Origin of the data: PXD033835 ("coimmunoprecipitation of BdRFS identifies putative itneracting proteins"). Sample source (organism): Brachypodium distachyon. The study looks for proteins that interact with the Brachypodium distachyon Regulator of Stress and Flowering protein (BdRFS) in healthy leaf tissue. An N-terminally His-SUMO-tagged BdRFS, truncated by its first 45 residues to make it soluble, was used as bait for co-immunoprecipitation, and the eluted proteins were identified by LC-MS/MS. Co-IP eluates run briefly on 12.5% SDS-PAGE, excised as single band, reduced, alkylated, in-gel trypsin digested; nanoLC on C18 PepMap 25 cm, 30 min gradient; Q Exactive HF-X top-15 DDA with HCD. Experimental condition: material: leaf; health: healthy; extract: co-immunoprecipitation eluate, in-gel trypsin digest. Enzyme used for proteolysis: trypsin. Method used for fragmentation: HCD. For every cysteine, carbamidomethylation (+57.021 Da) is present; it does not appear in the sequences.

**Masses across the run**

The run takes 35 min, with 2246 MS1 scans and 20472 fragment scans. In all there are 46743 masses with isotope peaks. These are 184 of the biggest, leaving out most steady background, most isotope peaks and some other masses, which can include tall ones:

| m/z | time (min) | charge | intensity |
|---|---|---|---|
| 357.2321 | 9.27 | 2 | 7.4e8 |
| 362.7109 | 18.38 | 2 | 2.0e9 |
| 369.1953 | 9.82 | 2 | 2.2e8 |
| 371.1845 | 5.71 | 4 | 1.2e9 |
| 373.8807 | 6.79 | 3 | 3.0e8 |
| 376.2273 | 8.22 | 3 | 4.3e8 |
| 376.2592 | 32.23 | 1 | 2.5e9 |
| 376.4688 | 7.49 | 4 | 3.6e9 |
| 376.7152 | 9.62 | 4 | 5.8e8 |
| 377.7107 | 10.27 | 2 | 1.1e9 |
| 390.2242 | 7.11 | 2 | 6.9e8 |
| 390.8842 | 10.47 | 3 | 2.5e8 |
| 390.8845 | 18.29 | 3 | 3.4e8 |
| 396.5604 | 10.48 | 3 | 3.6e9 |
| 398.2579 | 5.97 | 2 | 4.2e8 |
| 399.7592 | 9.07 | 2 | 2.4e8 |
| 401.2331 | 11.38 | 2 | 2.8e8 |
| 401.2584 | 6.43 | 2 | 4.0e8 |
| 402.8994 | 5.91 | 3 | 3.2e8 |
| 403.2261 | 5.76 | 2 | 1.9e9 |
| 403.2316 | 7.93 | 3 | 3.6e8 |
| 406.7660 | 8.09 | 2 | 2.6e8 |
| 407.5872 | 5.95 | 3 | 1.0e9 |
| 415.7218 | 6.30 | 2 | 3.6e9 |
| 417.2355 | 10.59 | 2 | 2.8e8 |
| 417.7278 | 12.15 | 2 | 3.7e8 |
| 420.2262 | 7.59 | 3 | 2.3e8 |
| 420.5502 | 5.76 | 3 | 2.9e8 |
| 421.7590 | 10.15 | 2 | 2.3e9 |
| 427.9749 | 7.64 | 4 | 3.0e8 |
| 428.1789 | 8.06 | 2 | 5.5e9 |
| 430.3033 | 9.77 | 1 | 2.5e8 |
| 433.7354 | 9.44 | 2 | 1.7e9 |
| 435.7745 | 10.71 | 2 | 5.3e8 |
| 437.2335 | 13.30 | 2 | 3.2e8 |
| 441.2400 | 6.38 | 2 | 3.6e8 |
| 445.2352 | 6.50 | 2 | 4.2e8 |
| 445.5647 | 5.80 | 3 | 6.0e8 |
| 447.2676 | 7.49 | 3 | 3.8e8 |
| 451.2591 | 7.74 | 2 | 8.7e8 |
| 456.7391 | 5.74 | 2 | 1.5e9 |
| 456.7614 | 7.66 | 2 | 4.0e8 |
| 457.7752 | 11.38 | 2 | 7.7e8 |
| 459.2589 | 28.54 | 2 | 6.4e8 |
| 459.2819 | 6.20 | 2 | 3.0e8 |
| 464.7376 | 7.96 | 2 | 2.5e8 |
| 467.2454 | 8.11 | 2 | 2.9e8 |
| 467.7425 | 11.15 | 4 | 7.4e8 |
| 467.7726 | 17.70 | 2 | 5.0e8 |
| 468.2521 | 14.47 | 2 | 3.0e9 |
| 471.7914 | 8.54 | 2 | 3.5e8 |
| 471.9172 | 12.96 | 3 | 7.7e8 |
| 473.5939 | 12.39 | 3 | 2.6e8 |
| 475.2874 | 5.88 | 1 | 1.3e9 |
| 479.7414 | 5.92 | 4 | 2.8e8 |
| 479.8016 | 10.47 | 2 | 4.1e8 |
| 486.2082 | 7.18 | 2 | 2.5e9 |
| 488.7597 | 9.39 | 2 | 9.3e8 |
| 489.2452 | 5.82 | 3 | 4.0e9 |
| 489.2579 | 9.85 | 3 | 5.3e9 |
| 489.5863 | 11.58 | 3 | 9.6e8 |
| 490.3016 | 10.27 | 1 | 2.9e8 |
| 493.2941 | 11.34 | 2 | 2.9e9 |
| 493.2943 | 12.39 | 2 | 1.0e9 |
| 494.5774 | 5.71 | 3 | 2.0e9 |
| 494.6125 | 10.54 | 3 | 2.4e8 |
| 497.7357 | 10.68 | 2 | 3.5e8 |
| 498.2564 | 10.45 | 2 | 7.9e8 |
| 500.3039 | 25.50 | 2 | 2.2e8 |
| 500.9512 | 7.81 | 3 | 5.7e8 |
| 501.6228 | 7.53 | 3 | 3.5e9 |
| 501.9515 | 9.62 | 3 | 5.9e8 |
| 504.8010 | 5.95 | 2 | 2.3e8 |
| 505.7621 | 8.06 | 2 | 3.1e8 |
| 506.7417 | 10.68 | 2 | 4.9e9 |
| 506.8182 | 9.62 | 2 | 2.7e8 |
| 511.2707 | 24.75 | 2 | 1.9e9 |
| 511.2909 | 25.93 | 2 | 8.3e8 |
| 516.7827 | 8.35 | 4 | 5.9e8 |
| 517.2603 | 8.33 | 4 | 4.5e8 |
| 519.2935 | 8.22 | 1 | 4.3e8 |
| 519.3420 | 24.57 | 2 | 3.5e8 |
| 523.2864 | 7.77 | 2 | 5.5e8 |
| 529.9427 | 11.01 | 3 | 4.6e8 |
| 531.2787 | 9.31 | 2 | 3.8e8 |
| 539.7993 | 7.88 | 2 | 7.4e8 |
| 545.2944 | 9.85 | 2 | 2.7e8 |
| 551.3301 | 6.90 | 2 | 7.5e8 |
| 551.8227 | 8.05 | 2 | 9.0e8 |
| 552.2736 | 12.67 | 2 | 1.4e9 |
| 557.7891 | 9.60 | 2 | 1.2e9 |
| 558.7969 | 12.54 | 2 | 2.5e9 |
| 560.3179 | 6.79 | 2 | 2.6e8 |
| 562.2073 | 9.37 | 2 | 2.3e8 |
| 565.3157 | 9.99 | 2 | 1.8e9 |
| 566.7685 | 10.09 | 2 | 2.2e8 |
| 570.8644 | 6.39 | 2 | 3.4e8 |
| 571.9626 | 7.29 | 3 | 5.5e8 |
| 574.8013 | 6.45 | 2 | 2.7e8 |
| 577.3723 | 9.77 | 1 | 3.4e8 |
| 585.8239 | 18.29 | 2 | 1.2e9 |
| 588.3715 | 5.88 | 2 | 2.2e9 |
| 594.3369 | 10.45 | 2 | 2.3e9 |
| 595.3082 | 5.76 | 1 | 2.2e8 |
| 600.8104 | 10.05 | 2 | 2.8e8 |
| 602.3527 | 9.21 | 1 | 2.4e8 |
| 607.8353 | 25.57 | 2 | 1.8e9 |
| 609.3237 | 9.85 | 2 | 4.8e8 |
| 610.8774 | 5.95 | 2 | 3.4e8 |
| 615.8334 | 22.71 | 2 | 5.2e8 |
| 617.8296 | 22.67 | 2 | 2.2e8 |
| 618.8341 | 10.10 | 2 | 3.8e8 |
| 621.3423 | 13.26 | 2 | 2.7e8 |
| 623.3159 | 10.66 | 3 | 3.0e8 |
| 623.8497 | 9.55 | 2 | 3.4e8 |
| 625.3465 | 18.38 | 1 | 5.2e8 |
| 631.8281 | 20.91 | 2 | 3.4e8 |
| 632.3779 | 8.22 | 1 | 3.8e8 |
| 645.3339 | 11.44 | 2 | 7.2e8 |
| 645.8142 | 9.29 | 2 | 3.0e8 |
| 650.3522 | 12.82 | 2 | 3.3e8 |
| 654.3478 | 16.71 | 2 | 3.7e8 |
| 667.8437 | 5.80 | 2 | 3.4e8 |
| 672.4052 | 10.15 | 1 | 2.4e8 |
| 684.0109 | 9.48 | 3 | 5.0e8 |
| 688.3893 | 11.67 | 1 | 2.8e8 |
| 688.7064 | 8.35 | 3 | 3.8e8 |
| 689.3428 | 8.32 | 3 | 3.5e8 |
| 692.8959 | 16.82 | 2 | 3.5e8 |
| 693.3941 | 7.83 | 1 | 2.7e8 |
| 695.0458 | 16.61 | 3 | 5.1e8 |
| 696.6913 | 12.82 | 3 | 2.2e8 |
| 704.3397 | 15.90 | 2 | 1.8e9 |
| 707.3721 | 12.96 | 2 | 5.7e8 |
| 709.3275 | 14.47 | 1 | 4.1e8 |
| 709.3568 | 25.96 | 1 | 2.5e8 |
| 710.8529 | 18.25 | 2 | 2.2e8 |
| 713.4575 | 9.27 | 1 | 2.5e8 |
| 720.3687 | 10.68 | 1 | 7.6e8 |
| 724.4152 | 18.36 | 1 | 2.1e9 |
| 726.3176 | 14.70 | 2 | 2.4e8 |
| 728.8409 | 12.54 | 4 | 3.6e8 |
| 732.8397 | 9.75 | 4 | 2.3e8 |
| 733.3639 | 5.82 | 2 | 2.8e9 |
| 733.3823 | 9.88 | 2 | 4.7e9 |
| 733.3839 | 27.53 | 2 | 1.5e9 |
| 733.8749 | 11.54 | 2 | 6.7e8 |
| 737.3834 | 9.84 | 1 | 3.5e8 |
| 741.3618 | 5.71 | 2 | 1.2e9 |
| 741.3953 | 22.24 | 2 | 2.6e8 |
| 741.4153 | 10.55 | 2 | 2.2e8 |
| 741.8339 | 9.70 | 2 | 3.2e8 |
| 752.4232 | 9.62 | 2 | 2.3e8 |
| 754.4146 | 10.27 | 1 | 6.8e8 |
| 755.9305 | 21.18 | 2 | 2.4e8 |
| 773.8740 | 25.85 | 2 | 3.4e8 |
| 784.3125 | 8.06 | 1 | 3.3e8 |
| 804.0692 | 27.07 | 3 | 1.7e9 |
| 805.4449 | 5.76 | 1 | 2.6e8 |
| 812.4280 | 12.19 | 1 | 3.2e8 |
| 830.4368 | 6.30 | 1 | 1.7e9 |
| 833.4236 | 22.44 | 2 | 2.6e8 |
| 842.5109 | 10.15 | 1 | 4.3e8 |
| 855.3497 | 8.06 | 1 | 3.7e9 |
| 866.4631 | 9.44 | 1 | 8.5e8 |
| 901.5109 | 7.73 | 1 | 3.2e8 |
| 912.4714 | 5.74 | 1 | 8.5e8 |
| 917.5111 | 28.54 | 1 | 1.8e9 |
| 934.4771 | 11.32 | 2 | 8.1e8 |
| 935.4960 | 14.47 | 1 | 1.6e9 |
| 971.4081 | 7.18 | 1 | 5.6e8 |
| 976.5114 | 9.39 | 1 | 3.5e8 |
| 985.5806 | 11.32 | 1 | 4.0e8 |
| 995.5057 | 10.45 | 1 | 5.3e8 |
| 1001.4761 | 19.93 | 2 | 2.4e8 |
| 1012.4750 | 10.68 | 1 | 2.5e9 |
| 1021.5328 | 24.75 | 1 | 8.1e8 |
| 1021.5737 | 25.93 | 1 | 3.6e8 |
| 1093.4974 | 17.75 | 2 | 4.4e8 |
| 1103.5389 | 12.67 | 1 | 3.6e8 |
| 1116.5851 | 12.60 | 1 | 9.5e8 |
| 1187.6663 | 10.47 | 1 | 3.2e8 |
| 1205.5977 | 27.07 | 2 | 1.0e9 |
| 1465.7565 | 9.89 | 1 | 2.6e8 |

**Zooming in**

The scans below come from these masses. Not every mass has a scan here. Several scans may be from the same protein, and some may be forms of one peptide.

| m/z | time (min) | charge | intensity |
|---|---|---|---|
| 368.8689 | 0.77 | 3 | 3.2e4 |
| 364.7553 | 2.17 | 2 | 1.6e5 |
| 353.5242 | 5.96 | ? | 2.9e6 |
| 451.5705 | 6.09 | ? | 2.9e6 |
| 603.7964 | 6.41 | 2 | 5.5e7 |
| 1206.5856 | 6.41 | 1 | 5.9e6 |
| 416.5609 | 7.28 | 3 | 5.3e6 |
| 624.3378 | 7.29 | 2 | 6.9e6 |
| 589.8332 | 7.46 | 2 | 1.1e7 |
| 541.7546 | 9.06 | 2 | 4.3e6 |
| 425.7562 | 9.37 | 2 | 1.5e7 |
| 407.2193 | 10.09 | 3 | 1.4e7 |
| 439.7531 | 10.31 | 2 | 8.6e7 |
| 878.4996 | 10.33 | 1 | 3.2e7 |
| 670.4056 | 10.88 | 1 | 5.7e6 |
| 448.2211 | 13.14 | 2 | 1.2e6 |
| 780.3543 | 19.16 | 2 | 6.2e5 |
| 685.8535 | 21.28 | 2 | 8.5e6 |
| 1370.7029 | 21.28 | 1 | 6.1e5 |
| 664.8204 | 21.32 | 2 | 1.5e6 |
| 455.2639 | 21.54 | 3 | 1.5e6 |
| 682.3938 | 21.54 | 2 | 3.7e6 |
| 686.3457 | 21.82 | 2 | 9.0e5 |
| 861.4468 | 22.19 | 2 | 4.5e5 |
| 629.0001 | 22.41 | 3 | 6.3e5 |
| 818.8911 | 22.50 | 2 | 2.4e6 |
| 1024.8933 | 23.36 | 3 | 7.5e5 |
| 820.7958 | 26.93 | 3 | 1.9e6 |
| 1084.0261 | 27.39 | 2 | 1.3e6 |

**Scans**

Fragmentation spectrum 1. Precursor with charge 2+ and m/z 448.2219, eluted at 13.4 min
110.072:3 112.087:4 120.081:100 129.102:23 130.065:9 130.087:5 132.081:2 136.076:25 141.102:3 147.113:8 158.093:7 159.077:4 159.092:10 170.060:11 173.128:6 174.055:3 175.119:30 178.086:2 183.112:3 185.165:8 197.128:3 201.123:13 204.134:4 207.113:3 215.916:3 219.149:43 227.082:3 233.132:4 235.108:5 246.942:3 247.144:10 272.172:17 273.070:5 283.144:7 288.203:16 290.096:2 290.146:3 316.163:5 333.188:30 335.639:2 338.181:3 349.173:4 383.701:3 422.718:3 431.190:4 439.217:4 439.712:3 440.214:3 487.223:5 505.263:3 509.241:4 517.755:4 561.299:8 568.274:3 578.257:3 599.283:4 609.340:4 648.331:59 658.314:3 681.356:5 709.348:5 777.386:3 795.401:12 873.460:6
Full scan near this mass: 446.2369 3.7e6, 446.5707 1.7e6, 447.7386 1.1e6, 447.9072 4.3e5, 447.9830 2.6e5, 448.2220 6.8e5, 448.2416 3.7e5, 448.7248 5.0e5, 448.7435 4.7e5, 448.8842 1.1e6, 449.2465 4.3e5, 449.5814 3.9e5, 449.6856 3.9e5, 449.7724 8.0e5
Possible peptides:
#1 M[+15.9949]LTFDPR: weak, 50%
#2 WGFATEGK: very weak, 25%
Another sequence also explains some of the peaks.
Fragment annotation (first sequence): y(1) = 175.12 | y(2) = 272.17 | b(4) = 509.24 | y(1)-NH3 = 158.09 | b(2)-CH4SO = 197.13 | a(2) = 233.13 | prec-H2O²⁺ = 439.22 | prec-NH3²⁺ = 439.71 | immonium R-NH3 = 112.09 | immonium F = 120.08

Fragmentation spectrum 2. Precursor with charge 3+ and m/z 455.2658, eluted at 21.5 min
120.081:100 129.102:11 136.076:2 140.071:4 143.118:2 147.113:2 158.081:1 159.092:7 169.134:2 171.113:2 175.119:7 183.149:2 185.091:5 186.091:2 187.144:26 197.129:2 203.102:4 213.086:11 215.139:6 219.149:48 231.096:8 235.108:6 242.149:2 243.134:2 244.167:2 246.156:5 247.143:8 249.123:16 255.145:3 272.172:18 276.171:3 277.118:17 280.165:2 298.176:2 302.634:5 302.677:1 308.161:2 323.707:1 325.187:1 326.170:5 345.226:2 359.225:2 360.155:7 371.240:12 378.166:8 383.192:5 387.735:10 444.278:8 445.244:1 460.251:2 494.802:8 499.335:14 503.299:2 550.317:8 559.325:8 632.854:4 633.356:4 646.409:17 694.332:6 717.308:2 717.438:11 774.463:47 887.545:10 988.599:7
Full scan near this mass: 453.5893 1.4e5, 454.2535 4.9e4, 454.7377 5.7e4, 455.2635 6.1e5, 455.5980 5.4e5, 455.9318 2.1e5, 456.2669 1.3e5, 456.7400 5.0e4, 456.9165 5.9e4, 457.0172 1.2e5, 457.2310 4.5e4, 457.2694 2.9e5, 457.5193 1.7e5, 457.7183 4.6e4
Possible peptides:
#1 VFETIGAFKVPR: very strong, 99%
Fragment annotation: y(1) = 175.12 | y(2) = 272.17 | y(3) = 371.24 | y(4) = 499.34 | y(5) = 646.41 | y(5)²⁺ = 323.71 | y(6) = 717.44 | y(6)²⁺ = 359.23 | y(7) = 774.46 | y(7)²⁺ = 387.74 | y(8) = 887.55 | y(8)²⁺ = 444.28 | y(9) = 988.60 | y(9)²⁺ = 494.80 | y(10)²⁺ = 559.33 | y(11)²⁺ = 632.85 | b(2) = 247.14 | y(2)-NH3 = 255.15 | y(10)-H2O²⁺ = 550.32 | a(2) = 219.15 | internal IG-CO = 143.12 | internal VP-CO = 169.13 | internal IG = 171.11 | internal TI-CO = 187.14 | internal VP = 197.13 | internal ET-CO = 203.10 | internal ET-H2O = 213.09 | internal TI = 215.14 | internal ET = 231.10 | internal IGA = 242.15 | internal FE-CO = 249.12 | internal FK = 276.17 | internal FE = 277.12 | internal FET-H2O = 360.16 | internal FET = 378.17 | immonium F = 120.08 | y(11)²⁺ 13C = 633.36

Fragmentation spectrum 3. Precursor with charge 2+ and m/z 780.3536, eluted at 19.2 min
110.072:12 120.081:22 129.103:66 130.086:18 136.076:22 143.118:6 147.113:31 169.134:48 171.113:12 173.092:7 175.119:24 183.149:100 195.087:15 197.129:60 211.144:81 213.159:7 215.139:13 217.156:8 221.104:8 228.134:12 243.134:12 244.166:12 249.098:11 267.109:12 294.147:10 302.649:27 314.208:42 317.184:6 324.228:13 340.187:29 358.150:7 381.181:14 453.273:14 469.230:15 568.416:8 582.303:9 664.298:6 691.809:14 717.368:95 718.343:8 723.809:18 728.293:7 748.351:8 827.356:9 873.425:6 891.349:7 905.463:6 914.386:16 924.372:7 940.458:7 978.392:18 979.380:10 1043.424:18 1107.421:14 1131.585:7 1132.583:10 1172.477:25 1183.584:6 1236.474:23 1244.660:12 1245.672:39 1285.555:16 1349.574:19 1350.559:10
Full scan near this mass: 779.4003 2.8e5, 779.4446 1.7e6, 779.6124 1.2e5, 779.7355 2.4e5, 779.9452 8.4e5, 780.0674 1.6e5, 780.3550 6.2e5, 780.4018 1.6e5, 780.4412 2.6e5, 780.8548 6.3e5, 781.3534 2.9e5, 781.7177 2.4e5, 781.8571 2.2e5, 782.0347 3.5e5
Possible peptides:
#1 LPLEESYW[+31.9898]ESM[+15.9949]K: strong, 90%
Fragment annotation: y(1) = 147.11 | y(2) = 294.15 | y(3) = 381.18 | y(5) = 728.29 | y(6) = 891.35 | y(7) = 978.39 | y(8) = 1107.42 | y(9) = 1236.47 | y(11)²⁺ = 723.81 | b(2) = 211.14 | b(3) = 324.23 | b(4) = 453.27 | y(1)-H2O = 129.10 | y(1)-NH3 = 130.09 | y(3)-CH4SO = 317.18 | y(5)-CH4SO = 664.30 | y(6)-CH4SO = 827.36 | y(7)-CH4SO = 914.39 | y(9)-CH4SO = 1172.48 | y(10)-CH4SO = 1285.56 | y(11)-CH4SO²⁺ = 691.81 | a(2) = 183.15 | prec-CH4SO²⁺ = 748.35 | internal PLE = 340.19 | internal PLEE = 469.23 | immonium Y = 136.08

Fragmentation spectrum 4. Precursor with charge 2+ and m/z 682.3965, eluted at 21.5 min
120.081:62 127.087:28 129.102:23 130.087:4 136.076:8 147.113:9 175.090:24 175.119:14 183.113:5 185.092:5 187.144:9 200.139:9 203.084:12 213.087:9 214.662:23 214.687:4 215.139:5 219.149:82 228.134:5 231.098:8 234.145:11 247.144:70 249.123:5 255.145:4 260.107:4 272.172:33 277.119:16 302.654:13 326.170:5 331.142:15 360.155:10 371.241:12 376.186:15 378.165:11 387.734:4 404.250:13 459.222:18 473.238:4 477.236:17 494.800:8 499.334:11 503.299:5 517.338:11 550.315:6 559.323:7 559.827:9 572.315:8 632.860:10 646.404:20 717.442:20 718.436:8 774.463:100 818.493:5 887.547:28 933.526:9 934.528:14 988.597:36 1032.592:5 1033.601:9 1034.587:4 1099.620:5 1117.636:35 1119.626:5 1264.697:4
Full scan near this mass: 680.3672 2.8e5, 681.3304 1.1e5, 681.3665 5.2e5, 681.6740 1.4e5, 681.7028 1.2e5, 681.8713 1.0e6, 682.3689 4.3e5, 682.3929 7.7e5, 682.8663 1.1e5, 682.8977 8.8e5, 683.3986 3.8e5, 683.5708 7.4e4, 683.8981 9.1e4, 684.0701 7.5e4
Same neutral mass as scan 2, in a different charge state and at about the same time. Shared peaks include scan 2's y(6), y(7), y(7)²⁺, y(8), y(9), y(9)²⁺, y(10)²⁺ and y(11)²⁺.
Possible peptides:
#1 VFETIGAFKVPR: strong, 90%
Fragment annotation: y(1) = 175.12 | y(2) = 272.17 | y(3) = 371.24 | y(4) = 499.33 | y(5) = 646.40 | y(6) = 717.44 | y(7) = 774.46 | y(7)²⁺ = 387.73 | y(8) = 887.55 | y(9) = 988.60 | y(9)²⁺ = 494.80 | y(10) = 1117.64 | y(10)²⁺ = 559.32 | y(11) = 1264.70 | y(11)²⁺ = 632.86 | b(2) = 247.14 | b(3) = 376.19 | b(4) = 477.24 | y(2)-NH3 = 255.15 | y(10)-H2O = 1099.62 | y(10)-H2O²⁺ = 550.32 | b(4)-H2O = 459.22 | b(5)-H2O = 572.32 | a(2) = 219.15 | internal TI-CO = 187.14 | internal ET-H2O = 213.09 | internal TI = 215.14 | internal ET = 231.10 | internal FE-CO = 249.12 | internal FE = 277.12 | internal FET-H2O = 360.16 | internal FET = 378.17 | immonium F = 120.08 | y(10)²⁺ 13C = 559.83

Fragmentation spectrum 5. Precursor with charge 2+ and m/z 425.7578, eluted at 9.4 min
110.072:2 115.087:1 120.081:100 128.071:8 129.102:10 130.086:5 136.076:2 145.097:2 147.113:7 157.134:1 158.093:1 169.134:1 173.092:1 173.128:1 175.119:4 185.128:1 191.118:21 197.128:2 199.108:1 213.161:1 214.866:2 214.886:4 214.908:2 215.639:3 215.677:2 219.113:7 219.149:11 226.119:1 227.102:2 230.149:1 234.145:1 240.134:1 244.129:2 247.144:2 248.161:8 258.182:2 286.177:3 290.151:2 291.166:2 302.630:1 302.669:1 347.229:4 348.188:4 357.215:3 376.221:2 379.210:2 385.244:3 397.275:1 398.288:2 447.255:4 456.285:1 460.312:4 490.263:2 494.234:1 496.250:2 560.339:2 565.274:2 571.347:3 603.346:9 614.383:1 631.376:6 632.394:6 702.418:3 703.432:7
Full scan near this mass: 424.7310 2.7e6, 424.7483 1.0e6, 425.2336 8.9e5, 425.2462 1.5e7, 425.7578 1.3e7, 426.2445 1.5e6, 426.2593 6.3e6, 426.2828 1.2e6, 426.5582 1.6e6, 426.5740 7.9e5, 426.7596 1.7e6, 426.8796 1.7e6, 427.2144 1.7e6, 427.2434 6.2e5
Possible peptides:
#1 FKDLVTK: moderate, 80%
Fragment annotation: y(1) = 147.11 | y(2) = 248.16 | y(3) = 347.23 | y(4) = 460.31 | y(6) = 703.43 | b(5) = 603.35 | y(1)-H2O = 129.10 | y(1)-NH3 = 130.09 | y(2)-H2O = 230.15 | b(4)-NH3²⁺ = 244.13 | internal LV = 213.16 | internal KDL = 357.22 | internal KDLV = 456.29 | immonium F = 120.08

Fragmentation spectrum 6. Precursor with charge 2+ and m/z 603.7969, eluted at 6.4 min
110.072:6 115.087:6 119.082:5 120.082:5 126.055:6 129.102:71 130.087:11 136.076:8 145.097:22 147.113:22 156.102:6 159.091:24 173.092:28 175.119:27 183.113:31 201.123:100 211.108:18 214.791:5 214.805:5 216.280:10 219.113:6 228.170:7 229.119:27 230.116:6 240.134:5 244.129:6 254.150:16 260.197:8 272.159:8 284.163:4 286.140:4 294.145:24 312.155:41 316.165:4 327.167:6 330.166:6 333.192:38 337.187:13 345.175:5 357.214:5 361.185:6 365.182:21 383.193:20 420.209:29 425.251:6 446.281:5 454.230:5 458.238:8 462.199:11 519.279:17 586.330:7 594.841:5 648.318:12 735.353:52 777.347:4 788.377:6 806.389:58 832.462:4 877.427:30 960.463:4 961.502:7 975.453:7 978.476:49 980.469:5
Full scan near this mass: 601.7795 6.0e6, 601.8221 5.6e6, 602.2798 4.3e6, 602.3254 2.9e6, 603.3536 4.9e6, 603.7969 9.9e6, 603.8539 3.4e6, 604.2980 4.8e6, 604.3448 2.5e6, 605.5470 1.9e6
Possible peptides:
#1 EVTAASEVSGEK: very strong, 99%
Fragment annotation: y(1) = 147.11 | y(4) = 420.21 | y(5) = 519.28 | y(6) = 648.32 | y(7) = 735.35 | y(8) = 806.39 | y(9) = 877.43 | y(10) = 978.48 | b(2) = 229.12 | b(3) = 330.17 | y(1)-H2O = 129.10 | y(1)-NH3 = 130.09 | y(8)-H2O = 788.38 | y(10)-H2O = 960.46 | b(2)-H2O = 211.11 | b(3)-H2O = 312.16 | b(4)-H2O = 383.19 | b(5)-H2O = 454.23 | a(2) = 201.12 | internal TA-CO = 145.10 | internal TA = 173.09 | internal AAS = 230.12 | internal TAA = 244.13 | internal VTA-H2O = 254.15 | internal VTA = 272.16

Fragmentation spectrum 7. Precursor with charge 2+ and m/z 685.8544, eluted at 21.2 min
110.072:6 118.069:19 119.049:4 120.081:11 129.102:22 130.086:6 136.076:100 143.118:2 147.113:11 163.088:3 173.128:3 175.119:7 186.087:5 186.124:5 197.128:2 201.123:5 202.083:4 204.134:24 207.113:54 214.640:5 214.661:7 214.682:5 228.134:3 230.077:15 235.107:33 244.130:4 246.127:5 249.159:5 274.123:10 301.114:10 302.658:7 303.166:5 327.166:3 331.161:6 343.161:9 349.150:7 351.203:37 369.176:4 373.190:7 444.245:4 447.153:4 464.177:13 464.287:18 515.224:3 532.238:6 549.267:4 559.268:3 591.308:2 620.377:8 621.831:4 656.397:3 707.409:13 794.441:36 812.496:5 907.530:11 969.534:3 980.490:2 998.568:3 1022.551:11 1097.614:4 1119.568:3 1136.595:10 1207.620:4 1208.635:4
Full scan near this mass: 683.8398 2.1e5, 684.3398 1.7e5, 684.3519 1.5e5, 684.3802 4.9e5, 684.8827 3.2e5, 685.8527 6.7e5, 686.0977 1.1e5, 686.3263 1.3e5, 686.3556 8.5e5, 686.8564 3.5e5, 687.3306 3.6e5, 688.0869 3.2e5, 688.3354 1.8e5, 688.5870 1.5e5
Possible peptides:
#1 YANDLSSGVIFGK: very strong, 99%
Fragment annotation: y(1) = 147.11 | y(2) = 204.13 | y(3) = 351.20 | y(4) = 464.29 | y(6) = 620.38 | y(7) = 707.41 | y(8) = 794.44 | y(9) = 907.53 | y(10) = 1022.55 | y(11) = 1136.60 | b(2) = 235.11 | b(3) = 349.15 | b(4) = 464.18 | y(1)-H2O = 129.10 | y(1)-NH3 = 130.09 | y(2)-H2O = 186.12 | y(11)-NH3 = 1119.57 | b(4)-NH3 = 447.15 | a(2) = 207.11 | internal LS-CO = 173.13 | internal AN = 186.09 | internal LS = 201.12 | internal ND-CO = 202.08 | internal ND = 230.08 | internal SGV = 244.13 | internal AND = 301.11 | internal SSGV = 331.16 | internal NDL = 343.16 | immonium F = 120.08 | immonium Y = 136.08

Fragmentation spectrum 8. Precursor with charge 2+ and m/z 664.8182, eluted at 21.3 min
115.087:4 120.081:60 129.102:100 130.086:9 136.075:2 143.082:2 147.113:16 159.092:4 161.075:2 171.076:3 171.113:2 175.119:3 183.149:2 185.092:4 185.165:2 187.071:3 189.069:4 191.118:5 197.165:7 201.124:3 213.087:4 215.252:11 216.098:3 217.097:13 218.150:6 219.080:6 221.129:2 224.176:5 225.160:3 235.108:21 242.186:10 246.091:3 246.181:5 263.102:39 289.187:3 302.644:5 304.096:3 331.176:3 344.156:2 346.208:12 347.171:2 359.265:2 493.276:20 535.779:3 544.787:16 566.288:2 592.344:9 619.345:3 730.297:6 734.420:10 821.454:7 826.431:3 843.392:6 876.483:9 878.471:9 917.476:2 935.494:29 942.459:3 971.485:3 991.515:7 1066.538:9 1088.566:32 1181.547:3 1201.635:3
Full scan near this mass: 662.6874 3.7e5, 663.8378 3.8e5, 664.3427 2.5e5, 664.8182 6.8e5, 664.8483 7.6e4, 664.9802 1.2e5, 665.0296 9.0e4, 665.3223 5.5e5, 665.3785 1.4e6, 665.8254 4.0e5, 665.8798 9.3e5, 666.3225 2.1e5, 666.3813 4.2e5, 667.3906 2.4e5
Possible peptides:
#1 FDMGGSAAVFGAAK: very strong, 99%
Fragment annotation: y(1) = 147.11 | y(2) = 218.15 | y(3) = 289.19 | y(4) = 346.21 | y(5) = 493.28 | y(6) = 592.34 | y(8) = 734.42 | y(9) = 821.45 | y(10) = 878.47 | y(11) = 935.49 | y(12) = 1066.54 | b(2) = 263.10 | y(1)-H2O = 129.10 | y(1)-NH3 = 130.09 | y(2)-NH3 = 201.12 | y(11)-H2O = 917.48 | a(2) = 235.11 | internal AA-CO = 115.09 | internal AA = 143.08 | internal MG-CO = 161.08 | internal AV = 171.11 | internal MG = 189.07 | internal GSA = 216.10 | internal MGG = 246.09 | internal DMG = 304.10 | internal FGAA = 347.17 | immonium F = 120.08
Probable co-eluting peptide: KLPDGSLMEIVK (2+), giving b(2) = 242.19 | y(2) = 246.18 | y(3) = 359.27 | y(5) = 619.35 | y(8) = 876.48 | b(9) = 971.49 | y(9) = 991.52 | y(10) = 1088.57

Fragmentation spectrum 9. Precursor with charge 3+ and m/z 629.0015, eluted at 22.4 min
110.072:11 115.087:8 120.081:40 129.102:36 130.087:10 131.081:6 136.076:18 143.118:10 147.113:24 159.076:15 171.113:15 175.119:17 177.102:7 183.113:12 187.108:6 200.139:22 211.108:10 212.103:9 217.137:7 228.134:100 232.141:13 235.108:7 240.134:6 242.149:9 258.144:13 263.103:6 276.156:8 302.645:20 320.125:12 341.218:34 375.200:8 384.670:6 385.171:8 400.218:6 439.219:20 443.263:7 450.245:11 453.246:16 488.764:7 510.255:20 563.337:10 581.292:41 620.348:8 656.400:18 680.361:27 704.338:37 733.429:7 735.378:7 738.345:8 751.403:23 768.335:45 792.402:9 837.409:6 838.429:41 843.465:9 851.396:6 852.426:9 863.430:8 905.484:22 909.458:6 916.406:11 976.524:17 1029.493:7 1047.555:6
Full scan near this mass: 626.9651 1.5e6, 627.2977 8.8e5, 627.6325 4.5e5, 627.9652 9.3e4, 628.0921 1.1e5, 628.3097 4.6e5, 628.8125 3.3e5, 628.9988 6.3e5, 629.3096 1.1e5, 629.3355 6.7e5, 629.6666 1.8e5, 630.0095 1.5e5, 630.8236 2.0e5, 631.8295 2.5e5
Possible peptides:
#1 LGAAHLGLGDAASAVAAYEK: very strong, 99%
Fragment annotation: y(1) = 147.11 | y(2) = 276.16 | y(3) = 439.22 | y(4) = 510.26 | y(5) = 581.29 | y(6) = 680.36 | y(7) = 751.40 | y(8) = 838.43 | y(9) = 909.46 | b(2) = 171.11 | b(3) = 242.15 | b(5) = 450.25 | b(7) = 620.35 | b(8) = 733.43 | b(10) = 905.48 | b(10)²⁺ = 453.25 | b(11) = 976.52 | b(11)²⁺ = 488.76 | b(12) = 1047.56 | y(1)-H2O = 129.10 | y(1)-NH3 = 130.09 | y(2)-H2O = 258.14 | y(3)-H2O²⁺ = 211.11 | a(2) = 143.12 | internal AS-CO = 131.08 | internal AS = 159.08 | internal GLG = 228.13 | internal AY = 235.11 | internal LGLG = 341.22 | immonium H = 110.07 | immonium Y = 136.08

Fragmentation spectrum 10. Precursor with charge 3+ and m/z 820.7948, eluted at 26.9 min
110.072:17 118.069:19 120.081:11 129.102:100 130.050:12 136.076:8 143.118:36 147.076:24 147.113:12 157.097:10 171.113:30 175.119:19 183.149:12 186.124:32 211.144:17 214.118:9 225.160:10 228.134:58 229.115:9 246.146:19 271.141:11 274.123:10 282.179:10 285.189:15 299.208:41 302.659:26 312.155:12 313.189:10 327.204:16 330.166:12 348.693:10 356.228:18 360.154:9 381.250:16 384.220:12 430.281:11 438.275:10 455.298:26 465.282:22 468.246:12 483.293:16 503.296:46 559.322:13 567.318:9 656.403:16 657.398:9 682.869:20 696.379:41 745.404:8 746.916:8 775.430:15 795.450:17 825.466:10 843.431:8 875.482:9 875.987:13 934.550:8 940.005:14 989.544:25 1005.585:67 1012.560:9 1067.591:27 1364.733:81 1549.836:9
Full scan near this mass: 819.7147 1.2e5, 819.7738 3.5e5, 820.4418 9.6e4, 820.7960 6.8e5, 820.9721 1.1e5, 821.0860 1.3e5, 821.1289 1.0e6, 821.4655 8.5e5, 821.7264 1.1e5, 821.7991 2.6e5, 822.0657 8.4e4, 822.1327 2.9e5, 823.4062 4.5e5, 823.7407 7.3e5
Possible peptides:
#1 GLGVGVVETVGKPFDPLVHEAIAR: very strong, 99%
Fragment annotation: y(1) = 175.12 | y(4) = 430.28 | y(5) = 559.32 | y(6) = 696.38 | y(6)²⁺ = 348.69 | y(7) = 795.45 | y(9) = 1005.59 | y(9)²⁺ = 503.30 | y(12) = 1364.73 | y(12)²⁺ = 682.87 | y(13)²⁺ = 746.92 | y(14) = 1549.84 | y(14)²⁺ = 775.43 | y(16)²⁺ = 875.48 | y(17)²⁺ = 940.01 | y(18)²⁺ = 989.54 | y(20)²⁺ = 1067.59 | b(2) = 171.11 | b(3) = 228.13 | b(4) = 327.20 | b(5) = 384.22 | b(6) = 483.29 | b(6)-H2O = 465.28 | a(2) = 143.12 | a(4) = 299.21 | a(5) = 356.23 | a(6) = 455.30 | internal GV-CO = 129.10 | internal GV = 157.10 | internal PL-CO = 183.15 | internal GK = 186.12 | internal PL = 211.14 | internal GVG = 214.12 | internal VET-H2O = 312.16 | internal GVGV = 313.19 | internal VET = 330.17 | internal PFD = 360.15 | immonium H = 110.07 | immonium F = 120.08 | y(16)²⁺ 13C = 875.99

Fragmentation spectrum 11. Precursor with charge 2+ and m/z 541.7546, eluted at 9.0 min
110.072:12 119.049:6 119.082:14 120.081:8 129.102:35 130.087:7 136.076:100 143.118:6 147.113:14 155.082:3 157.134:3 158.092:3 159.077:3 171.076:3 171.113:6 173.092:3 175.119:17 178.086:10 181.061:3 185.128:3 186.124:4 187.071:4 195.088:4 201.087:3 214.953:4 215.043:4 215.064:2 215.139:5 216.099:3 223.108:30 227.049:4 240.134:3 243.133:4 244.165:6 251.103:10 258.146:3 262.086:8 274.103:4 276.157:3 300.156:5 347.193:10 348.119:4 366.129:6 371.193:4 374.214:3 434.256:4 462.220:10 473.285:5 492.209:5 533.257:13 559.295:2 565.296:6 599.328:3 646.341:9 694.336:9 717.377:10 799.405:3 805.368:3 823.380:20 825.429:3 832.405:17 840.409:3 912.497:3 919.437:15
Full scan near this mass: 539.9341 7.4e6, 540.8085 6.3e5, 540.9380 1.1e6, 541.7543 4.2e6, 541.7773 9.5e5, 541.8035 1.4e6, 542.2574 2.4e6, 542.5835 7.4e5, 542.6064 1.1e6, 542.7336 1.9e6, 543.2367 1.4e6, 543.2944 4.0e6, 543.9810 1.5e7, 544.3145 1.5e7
Possible peptides:
#1 YSDALADAEK: very strong, 99%
Fragment annotation: y(1) = 147.11 | y(2) = 276.16 | y(3) = 347.19 | y(4) = 462.22 | y(5) = 533.26 | y(6) = 646.34 | y(7) = 717.38 | y(8) = 832.41 | y(9) = 919.44 | b(2) = 251.10 | b(3) = 366.13 | y(1)-H2O = 129.10 | y(1)-NH3 = 130.09 | y(2)-H2O = 258.15 | b(3)-H2O = 348.12 | a(2) = 223.11 | internal AL-CO = 157.13 | internal DA-CO = 159.08 | internal AE-CO = 173.09 | internal AL = 185.13 | internal DA = 187.07 | internal AE = 201.09 | internal SDA = 274.10 | internal DAL = 300.16 | internal DALA = 371.19 | immonium Y = 136.08

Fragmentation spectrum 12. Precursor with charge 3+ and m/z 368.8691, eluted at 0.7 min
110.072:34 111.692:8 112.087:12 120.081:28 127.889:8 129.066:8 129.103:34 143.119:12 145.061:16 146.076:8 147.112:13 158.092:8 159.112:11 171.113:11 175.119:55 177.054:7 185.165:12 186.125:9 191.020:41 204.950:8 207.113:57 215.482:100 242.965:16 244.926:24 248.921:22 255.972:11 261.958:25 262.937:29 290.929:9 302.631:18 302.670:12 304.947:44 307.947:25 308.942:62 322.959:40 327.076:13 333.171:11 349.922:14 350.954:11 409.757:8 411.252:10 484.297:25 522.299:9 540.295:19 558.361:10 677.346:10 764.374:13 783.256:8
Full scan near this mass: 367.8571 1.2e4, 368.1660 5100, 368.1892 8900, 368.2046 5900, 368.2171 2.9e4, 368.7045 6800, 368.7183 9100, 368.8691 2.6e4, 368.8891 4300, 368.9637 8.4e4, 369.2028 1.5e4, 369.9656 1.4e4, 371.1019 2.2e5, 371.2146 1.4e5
Possible peptides:
#1 AGIVSHEVHR: strong, 85%
Fragment annotation: y(1) = 175.12 | y(3) = 411.25 | y(4) = 540.30 | y(5) = 677.35 | y(6) = 764.37 | b(2) = 129.07 | y(1)-NH3 = 158.09 | immonium H = 110.07 | immonium R-NH3 = 112.09

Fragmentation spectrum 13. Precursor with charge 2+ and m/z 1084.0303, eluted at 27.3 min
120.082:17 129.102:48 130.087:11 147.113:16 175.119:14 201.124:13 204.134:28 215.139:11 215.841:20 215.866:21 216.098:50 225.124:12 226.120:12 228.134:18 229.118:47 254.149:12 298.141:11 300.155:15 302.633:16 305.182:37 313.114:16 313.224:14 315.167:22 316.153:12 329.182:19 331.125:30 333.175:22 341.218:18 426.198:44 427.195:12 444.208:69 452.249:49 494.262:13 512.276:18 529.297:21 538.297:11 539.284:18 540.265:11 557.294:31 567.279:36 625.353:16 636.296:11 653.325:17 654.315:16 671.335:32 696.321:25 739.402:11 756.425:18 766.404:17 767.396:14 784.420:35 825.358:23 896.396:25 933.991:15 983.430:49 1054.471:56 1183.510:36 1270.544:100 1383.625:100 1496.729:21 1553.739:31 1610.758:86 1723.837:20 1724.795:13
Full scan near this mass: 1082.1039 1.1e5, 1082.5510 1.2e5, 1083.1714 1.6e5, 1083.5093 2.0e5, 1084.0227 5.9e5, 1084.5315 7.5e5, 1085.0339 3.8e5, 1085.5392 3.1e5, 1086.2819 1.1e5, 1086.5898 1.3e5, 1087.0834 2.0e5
Possible peptides:
#1 LDSQLGGILSEASAEEDFTGK: very strong, 99%
Fragment annotation: y(1) = 147.11 | y(2) = 204.13 | y(3) = 305.18 | y(4) = 452.25 | y(5) = 567.28 | y(6) = 696.32 | y(7) = 825.36 | y(8) = 896.40 | y(9) = 983.43 | y(10) = 1054.47 | y(11) = 1183.51 | y(12) = 1270.54 | y(13) = 1383.63 | y(15) = 1553.74 | y(16) = 1610.76 | y(17) = 1723.84 | b(2) = 229.12 | b(3) = 316.15 | b(4) = 444.21 | b(5) = 557.29 | b(7) = 671.34 | b(8) = 784.42 | y(1)-H2O = 129.10 | y(1)-NH3 = 130.09 | b(3)-H2O = 298.14 | b(4)-H2O = 426.20 | b(5)-H2O = 539.28 | b(5)-NH3 = 540.27 | b(7)-H2O = 653.33 | b(7)-NH3 = 654.32 | b(8)-H2O = 766.40 | b(8)-NH3 = 767.40 | a(2) = 201.12 | a(5) = 529.30 | a(8) = 756.43 | internal SQ = 216.10 | internal LGG = 228.13 | internal DSQ-H2O = 313.11 | internal SQL = 329.18 | internal DSQ = 331.13 | internal LGGI = 341.22 | immonium F = 120.08

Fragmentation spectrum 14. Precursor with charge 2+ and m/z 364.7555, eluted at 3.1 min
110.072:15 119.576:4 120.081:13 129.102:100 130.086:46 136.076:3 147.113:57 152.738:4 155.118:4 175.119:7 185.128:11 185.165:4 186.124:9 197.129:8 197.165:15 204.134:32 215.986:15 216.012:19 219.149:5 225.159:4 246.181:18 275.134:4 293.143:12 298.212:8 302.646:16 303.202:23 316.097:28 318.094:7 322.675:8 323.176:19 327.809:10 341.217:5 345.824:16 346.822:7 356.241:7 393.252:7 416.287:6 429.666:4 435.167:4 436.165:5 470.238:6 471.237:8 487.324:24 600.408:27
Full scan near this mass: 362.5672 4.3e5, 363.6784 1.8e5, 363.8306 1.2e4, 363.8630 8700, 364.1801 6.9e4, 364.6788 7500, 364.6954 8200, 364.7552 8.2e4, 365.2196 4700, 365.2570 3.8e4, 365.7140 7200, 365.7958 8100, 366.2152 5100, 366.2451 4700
Possible peptides:
#1 KLAIVGK: very strong, 99%
Fragment annotation: y(1) = 147.11 | y(2) = 204.13 | y(3) = 303.20 | y(4) = 416.29 | y(5) = 487.32 | y(6) = 600.41 | y(1)-H2O = 129.10 | y(1)-NH3 = 130.09 | y(2)-H2O = 186.12 | b(2)-NH3 = 225.16 | prec-NH3²⁺ = 356.24 | internal LAI = 298.21 | internal AIVG = 341.22

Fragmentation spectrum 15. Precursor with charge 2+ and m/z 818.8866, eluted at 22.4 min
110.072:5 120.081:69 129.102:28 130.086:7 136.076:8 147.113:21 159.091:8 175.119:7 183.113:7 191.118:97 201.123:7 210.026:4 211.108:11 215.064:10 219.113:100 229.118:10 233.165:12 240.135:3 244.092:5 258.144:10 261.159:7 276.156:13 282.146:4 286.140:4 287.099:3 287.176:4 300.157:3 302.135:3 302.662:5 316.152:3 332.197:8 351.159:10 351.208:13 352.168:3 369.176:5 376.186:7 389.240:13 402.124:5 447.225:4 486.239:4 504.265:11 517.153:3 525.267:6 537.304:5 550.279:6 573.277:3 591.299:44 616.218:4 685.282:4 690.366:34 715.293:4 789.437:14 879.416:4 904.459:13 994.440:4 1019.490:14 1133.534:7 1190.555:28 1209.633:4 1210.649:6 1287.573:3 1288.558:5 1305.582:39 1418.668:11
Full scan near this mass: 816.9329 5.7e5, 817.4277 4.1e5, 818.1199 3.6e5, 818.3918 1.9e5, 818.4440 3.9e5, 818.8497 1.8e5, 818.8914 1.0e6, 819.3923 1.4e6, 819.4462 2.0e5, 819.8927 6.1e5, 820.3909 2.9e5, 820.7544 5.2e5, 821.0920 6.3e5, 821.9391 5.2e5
Possible peptides:
#1 AFLDGNDDVVSDIEK: very strong, 99%
Fragment annotation: y(1) = 147.11 | y(2) = 276.16 | y(3) = 389.24 | y(4) = 504.27 | y(5) = 591.30 | y(6) = 690.37 | y(7) = 789.44 | y(8) = 904.46 | y(9) = 1019.49 | y(10) = 1133.53 | y(11) = 1190.56 | y(12) = 1305.58 | y(13) = 1418.67 | b(2) = 219.11 | b(3) = 332.20 | b(4) = 447.23 | y(1)-H2O = 129.10 | y(1)-NH3 = 130.09 | y(2)-H2O = 258.14 | y(12)-H2O = 1287.57 | y(12)-NH3 = 1288.56 | b(5)-H2O = 486.24 | a(2) = 191.12 | internal LD-CO = 201.12 | internal LD = 229.12 | internal FL-CO = 233.17 | internal FL = 261.16 | internal LDG = 286.14 | internal DGN = 287.10 | internal VSD = 302.14 | internal SDI = 316.15 | internal FLD = 376.19 | internal DGND = 402.12 | immonium F = 120.08

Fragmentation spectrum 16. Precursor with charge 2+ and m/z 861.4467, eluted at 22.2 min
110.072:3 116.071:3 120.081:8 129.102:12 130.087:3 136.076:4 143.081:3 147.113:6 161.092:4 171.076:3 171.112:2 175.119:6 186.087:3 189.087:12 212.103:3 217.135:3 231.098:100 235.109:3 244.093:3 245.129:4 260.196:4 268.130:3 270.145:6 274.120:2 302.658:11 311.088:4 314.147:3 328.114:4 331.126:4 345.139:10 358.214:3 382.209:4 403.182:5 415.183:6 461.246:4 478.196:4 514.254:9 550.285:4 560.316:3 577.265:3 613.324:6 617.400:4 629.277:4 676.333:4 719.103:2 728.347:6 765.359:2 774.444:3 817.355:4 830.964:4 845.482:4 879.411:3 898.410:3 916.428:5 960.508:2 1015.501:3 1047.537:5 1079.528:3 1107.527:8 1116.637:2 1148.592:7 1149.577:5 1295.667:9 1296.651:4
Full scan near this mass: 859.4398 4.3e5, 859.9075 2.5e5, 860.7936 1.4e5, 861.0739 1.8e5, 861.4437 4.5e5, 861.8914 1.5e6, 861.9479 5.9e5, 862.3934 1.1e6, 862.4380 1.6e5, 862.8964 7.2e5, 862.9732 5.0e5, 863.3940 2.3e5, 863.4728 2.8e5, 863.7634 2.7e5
Possible peptides:
#1 AGQGLFTSDATLVTNAR: strong, 90%
Fragment annotation: y(1) = 175.12 | y(4) = 461.25 | y(5) = 560.32 | y(7) = 774.44 | y(8) = 845.48 | y(9) = 960.51 | y(10) = 1047.54 | y(11) = 1148.59 | y(12) = 1295.67 | b(4) = 314.15 | immonium F = 120.08

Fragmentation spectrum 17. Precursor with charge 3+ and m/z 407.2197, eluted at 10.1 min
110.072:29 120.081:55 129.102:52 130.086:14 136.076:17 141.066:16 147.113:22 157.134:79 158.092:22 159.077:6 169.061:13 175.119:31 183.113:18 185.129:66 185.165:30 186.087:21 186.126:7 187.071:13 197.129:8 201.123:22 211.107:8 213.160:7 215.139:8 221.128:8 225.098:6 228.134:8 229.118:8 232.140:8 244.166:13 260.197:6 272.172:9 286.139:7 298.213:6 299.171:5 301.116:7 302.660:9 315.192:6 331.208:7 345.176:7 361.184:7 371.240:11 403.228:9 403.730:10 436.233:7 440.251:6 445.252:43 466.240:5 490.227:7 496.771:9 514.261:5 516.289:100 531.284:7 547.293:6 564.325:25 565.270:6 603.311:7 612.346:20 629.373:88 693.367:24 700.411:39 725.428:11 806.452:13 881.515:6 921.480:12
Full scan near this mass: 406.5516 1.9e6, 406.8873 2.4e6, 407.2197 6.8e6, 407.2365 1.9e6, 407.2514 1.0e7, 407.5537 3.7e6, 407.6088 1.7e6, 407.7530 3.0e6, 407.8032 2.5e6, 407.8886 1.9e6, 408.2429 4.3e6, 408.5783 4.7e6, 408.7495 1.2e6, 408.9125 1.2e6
Possible peptides:
#1 LNADLENFRK: very strong, 99%
Fragment annotation: y(1) = 147.11 | y(4) = 564.33 | y(5) = 693.37 | y(6) = 806.45 | y(6)²⁺ = 403.73 | y(7) = 921.48 | b(2) = 228.13 | b(3) = 299.17 | y(1)-H2O = 129.10 | y(1)-NH3 = 130.09 | y(4)-NH3 = 547.29 | b(2)-NH3 = 211.11 | immonium F = 120.08

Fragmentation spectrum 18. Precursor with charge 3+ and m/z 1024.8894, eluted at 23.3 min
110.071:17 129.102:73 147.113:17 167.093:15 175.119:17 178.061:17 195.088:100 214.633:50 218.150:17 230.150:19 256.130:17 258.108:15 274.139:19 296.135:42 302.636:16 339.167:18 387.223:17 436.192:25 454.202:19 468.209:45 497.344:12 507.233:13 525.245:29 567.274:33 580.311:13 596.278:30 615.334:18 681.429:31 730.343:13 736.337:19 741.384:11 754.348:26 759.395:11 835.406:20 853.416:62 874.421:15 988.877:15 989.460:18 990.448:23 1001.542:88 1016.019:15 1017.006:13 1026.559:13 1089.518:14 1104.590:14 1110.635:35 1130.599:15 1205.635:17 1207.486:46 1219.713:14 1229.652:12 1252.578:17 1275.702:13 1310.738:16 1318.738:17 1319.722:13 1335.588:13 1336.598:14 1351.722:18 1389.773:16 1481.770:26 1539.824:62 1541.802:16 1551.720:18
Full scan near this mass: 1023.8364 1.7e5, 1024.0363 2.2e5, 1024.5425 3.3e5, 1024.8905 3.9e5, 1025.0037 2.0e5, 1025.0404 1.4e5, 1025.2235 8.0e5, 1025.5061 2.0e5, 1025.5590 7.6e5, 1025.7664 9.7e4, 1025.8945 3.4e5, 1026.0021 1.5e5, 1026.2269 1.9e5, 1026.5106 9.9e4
Possible peptides:
#1 GHTSAAASAVPALGLTKPNVVEPPQVNFTAK: very strong, 99%
Fragment annotation: y(1) = 147.11 | y(2) = 218.15 | y(5) = 580.31 | y(9) = 1001.54 | y(10) = 1130.60 | y(11) = 1229.65 | y(11)²⁺ = 615.33 | y(14) = 1539.82 | y(21)²⁺ = 1110.64 | b(2) = 195.09 | b(3) = 296.14 | b(5) = 454.20 | b(6) = 525.25 | b(7) = 596.28 | b(9) = 754.35 | b(10) = 853.42 | y(1)-H2O = 129.10 | b(5)-H2O = 436.19 | b(6)-H2O = 507.23 | b(9)-H2O = 736.34 | b(10)-H2O = 835.41 | a(2) = 167.09 | internal TK = 230.15 | immonium H = 110.07

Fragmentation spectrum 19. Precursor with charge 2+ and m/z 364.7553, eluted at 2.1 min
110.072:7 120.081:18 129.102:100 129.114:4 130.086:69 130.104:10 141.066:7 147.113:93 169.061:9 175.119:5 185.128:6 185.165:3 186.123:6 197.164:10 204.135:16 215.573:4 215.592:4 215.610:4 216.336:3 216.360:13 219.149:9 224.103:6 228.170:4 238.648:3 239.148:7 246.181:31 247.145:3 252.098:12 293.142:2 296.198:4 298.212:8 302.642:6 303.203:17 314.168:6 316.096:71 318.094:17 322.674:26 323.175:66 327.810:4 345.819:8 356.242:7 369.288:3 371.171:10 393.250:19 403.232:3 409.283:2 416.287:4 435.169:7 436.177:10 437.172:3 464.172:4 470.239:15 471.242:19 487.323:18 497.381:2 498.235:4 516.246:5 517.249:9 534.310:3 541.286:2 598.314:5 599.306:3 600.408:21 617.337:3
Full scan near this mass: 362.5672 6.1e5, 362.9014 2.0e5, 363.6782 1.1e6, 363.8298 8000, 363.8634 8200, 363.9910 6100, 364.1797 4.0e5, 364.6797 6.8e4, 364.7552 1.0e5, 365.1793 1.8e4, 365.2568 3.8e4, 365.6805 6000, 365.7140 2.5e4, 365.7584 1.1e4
The same precursor as scan 14. The peaks in common include scan 14's y(1), y(2), y(3), y(4), y(5) and y(6).
Possible peptides:
#1 KLAIVGK: very strong, 99%
Fragment annotation: y(1) = 147.11 | y(2) = 204.14 | y(3) = 303.20 | y(4) = 416.29 | y(5) = 487.32 | y(6) = 600.41 | y(1)-H2O = 129.10 | y(1)-NH3 = 130.09 | y(2)-H2O = 186.12 | b(3)-NH3 = 296.20 | b(4)-NH3 = 409.28 | prec-NH3²⁺ = 356.24 | internal LAI = 298.21 | y(1)-H2O 13C = 130.10

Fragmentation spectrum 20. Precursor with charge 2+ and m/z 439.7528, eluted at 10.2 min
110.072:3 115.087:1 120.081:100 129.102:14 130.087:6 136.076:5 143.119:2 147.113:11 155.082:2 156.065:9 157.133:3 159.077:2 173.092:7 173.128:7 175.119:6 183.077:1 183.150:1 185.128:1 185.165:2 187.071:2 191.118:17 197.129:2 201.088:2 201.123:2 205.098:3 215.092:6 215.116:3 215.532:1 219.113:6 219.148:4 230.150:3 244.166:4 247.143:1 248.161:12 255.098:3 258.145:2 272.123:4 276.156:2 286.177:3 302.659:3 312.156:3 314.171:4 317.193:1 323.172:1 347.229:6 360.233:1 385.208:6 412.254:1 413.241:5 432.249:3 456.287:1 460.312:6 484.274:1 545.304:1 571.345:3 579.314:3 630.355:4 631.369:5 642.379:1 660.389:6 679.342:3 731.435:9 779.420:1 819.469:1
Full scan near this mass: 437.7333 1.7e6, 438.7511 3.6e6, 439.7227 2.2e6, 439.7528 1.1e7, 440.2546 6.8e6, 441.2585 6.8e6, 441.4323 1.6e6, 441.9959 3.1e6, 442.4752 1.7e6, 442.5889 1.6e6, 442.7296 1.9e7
Possible peptides:
#1 FK[+27.9949]DLVTK: strong, 85%
Fragment annotation: y(1) = 147.11 | y(2) = 248.16 | y(3) = 347.23 | y(4) = 460.31 | y(6) = 731.44 | y(1)-H2O = 129.10 | y(1)-NH3 = 130.09 | y(2)-H2O = 230.15 | internal VT-CO = 173.13 | internal VT = 201.12 | internal K[+27.9949]D = 272.12 | internal K[+27.9949]DL = 385.21 | internal K[+27.9949]DLV = 484.27 | immonium F = 120.08

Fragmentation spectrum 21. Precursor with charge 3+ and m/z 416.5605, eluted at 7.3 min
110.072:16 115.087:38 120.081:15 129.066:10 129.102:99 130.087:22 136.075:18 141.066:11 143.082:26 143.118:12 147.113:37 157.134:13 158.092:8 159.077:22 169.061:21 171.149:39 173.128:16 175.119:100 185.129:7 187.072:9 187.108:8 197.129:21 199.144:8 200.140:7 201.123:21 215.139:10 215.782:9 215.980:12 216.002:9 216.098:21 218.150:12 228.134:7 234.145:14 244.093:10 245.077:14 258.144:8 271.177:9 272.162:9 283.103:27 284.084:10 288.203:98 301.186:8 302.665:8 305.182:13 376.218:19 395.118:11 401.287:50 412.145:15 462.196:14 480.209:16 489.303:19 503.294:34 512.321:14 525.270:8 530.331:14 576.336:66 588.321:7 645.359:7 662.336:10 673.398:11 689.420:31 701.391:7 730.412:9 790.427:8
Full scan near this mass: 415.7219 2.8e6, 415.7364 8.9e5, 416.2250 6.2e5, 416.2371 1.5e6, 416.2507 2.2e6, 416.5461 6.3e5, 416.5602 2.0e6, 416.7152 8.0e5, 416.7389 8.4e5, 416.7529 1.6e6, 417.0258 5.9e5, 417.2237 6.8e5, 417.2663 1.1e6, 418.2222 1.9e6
Possible peptides:
#1 VVGAMKDDLTAK: strong, 90%
Fragment annotation: y(1) = 147.11 | y(2) = 218.15 | y(6) = 662.34 | y(7) = 790.43 | y(10)²⁺ = 525.27 | b(2) = 199.14 | y(1)-H2O = 129.10 | y(1)-NH3 = 130.09 | y(2)-H2O = 200.14 | y(2)-NH3 = 201.12 | y(3)-H2O = 301.19 | a(2) = 171.15
Probable co-eluting peptide: AAISIAASK (2+), giving b(2) = 143.08 | y(2) = 234.15 | y(3) = 305.18 | y(4) = 376.22 | y(5) = 489.30 | y(6) = 576.34 | y(7) = 689.42

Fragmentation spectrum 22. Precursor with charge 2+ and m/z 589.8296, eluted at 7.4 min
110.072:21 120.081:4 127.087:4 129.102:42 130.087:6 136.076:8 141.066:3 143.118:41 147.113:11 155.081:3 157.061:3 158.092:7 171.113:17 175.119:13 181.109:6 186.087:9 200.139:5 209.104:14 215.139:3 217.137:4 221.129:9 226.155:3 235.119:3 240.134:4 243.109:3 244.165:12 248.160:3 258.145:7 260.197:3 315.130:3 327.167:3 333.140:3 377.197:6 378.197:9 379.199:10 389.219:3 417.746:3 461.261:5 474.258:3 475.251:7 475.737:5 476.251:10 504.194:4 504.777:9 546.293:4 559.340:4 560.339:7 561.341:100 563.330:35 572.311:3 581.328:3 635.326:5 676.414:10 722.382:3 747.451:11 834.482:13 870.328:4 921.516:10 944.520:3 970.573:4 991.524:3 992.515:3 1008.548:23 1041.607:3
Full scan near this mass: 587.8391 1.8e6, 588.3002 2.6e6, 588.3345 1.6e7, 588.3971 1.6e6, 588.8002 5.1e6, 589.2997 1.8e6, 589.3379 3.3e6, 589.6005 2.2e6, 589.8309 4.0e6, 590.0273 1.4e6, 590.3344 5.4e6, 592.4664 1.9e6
Possible peptides:
#1 GISSSALPYKR: very strong, 99%
Fragment annotation: y(1) = 175.12 | y(4) = 563.33 | y(5) = 676.41 | y(6) = 747.45 | y(7) = 834.48 | y(7)²⁺ = 417.75 | y(8) = 921.52 | y(8)²⁺ = 461.26 | y(9) = 1008.55 | y(9)²⁺ = 504.78 | b(2) = 171.11 | b(3) = 258.15 | y(1)-NH3 = 158.09 | y(9)-NH3 = 991.52 | b(3)-H2O = 240.13 | b(4)-H2O = 327.17 | a(2) = 143.12 | internal SSSA = 333.14 | internal PYK = 389.22 | immonium Y = 136.08

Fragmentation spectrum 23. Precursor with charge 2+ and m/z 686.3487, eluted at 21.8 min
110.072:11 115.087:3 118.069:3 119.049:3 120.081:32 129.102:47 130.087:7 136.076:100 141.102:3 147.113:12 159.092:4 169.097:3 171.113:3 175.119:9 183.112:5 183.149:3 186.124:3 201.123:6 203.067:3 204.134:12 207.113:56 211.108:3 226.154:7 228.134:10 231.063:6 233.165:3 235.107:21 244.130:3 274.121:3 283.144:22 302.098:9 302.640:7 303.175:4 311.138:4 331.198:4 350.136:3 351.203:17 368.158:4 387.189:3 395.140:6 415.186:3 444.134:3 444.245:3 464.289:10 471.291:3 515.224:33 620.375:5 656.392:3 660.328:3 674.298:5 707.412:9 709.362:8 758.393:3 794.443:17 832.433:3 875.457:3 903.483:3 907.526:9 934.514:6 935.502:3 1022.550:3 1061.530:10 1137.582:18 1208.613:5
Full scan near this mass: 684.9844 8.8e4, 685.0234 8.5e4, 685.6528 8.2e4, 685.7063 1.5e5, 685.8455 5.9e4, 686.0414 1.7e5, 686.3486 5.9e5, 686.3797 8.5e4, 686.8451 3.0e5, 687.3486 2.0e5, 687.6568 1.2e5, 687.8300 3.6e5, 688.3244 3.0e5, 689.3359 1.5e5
Against scan 7, the neutral mass is about 0.99 Da heavier. Shared peaks include scan 7's y(2), y(3), y(4), y(6), y(7), y(8), y(9) and y(10). Shifted by that mass: scan 7's b(3) to 350.14, y(11) to 1137.58.
Possible peptides:
#1 YAN[+0.9840]DLSSGVIFGK: very strong, 99%
Fragment annotation: y(1) = 147.11 | y(2) = 204.13 | y(3) = 351.20 | y(4) = 464.29 | y(6) = 620.38 | y(7) = 707.41 | y(8) = 794.44 | y(9) = 907.53 | y(10) = 1022.55 | y(11) = 1137.58 | y(12) = 1208.61 | b(2) = 235.11 | b(3) = 350.14 | y(1)-H2O = 129.10 | y(1)-NH3 = 130.09 | y(2)-H2O = 186.12 | a(2) = 207.11 | internal LS-H2O = 183.11 | internal LS = 201.12 | internal N[+0.9840]D-CO = 203.07 | internal N[+0.9840]D = 231.06 | internal SGV = 244.13 | internal AN[+0.9840]D = 302.10 | internal AN[+0.9840]DL = 415.19 | immonium F = 120.08 | immonium Y = 136.08

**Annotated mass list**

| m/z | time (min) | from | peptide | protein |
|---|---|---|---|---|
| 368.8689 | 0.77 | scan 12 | AGIVSHEVHR | GrpE protein homolog (I1IXT2) |
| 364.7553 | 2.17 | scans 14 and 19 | KLAIVGK | Cytosol aminopeptidase domain-containing protein (I1IDF4) |
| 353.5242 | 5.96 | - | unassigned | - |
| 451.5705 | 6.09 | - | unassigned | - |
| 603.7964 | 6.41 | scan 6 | EVTAASEVSGEK | Cytosol aminopeptidase domain-containing protein (I1IDF4) |
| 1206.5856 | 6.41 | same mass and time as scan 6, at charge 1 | EVTAASEVSGEK | Cytosol aminopeptidase domain-containing protein (I1IDF4) |
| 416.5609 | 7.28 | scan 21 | VVGAMKDDLTAK | Thioredoxin domain-containing protein (I1HHU7) |
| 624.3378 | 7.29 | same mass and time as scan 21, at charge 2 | VVGAMKDDLTAK | Thioredoxin domain-containing protein (I1HHU7) |
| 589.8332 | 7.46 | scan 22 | GISSSALPYKR | Small ribosomal subunit protein uS15 N-terminal domain-containing protein (I1I0I5) |
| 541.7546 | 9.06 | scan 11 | YSDALADAEK | STI1 domain-containing protein (I1IC17) |
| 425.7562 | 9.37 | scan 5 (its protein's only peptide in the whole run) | FKDLVTK (uncertain) | Plus3 domain-containing protein (I1IHW2), if the peptide is right (rests on one peptide) |
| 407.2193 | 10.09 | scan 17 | LNADLENFRK | GrpE protein homolog (I1IXT2) |
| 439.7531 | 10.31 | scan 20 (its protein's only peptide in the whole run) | FK[+27.9949]DLVTK | Plus3 domain-containing protein (I1IHW2) (rests on one peptide) |
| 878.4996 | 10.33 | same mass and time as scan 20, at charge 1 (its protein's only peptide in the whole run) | FK[+27.9949]DLVTK | Plus3 domain-containing protein (I1IHW2) (rests on one peptide) |
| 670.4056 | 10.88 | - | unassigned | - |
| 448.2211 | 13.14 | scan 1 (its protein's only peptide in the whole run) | M[+15.9949]LTFDPR (uncertain) | MPK6, if the peptide is right (rests on one peptide) |
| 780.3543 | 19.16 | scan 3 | LPLEESYW[+31.9898]ESM[+15.9949]K | Cytosol aminopeptidase domain-containing protein (I1IDF4) |
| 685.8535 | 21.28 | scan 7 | YANDLSSGVIFGK | Cytosol aminopeptidase domain-containing protein (I1IDF4) |
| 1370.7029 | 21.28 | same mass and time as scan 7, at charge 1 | YANDLSSGVIFGK | Cytosol aminopeptidase domain-containing protein (I1IDF4) |
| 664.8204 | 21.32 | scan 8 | FDMGGSAAVFGAAK | Cytosol aminopeptidase domain-containing protein (I1IDF4) |
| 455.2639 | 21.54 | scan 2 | VFETIGAFKVPR | Large ribosomal subunit protein bL9c (I1IE72) |
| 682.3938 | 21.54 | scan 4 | VFETIGAFKVPR | Large ribosomal subunit protein bL9c (I1IE72) |
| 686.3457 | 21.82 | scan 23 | YAN[+0.9840]DLSSGVIFGK | Cytosol aminopeptidase domain-containing protein (I1IDF4) |
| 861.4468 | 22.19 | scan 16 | AGQGLFTSDATLVTNAR | Peroxidase (A0A0Q3K0V5) |
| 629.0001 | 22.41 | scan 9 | LGAAHLGLGDAASAVAAYEK | STI1 domain-containing protein (I1IC17) |
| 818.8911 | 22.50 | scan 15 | AFLDGNDDVVSDIEK | GrpE protein homolog (I1IXT2) |
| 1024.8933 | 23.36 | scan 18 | GHTSAAASAVPALGLTKPNVVEPPQVNFTAK | Cytosol aminopeptidase domain-containing protein (I1IDF4) |
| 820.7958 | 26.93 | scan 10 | GLGVGVVETVGKPFDPLVHEAIAR | GrpE protein homolog (I1IXT2) |
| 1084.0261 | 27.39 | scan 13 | LDSQLGGILSEASAEEDFTGK | Cytosol aminopeptidase domain-containing protein (I1IDF4) |

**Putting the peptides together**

- Scans 3, 6, 7, 8, 13, 14, 18, 19 and 23: 7 peptides of Cytosol aminopeptidase domain-containing protein (LOC112272028, I1IDF4). These scans cover residues 65-95, 132-152, 269-281, 357-363, 387-400, 501-512 and 516-527 of its 594 residues.
- Scans 9 and 11: 2 peptides of STI1 domain-containing protein (LOC100833392, I1IC17). These scans cover residues 52-61 and 76-95 of its 577 residues.
- Scans 10, 12, 15 and 17: 4 peptides of GrpE protein homolog (LOC100830374, I1IXT2). These scans cover residues 85-99, 132-141, 203-226 and 234-243 of its 286 residues.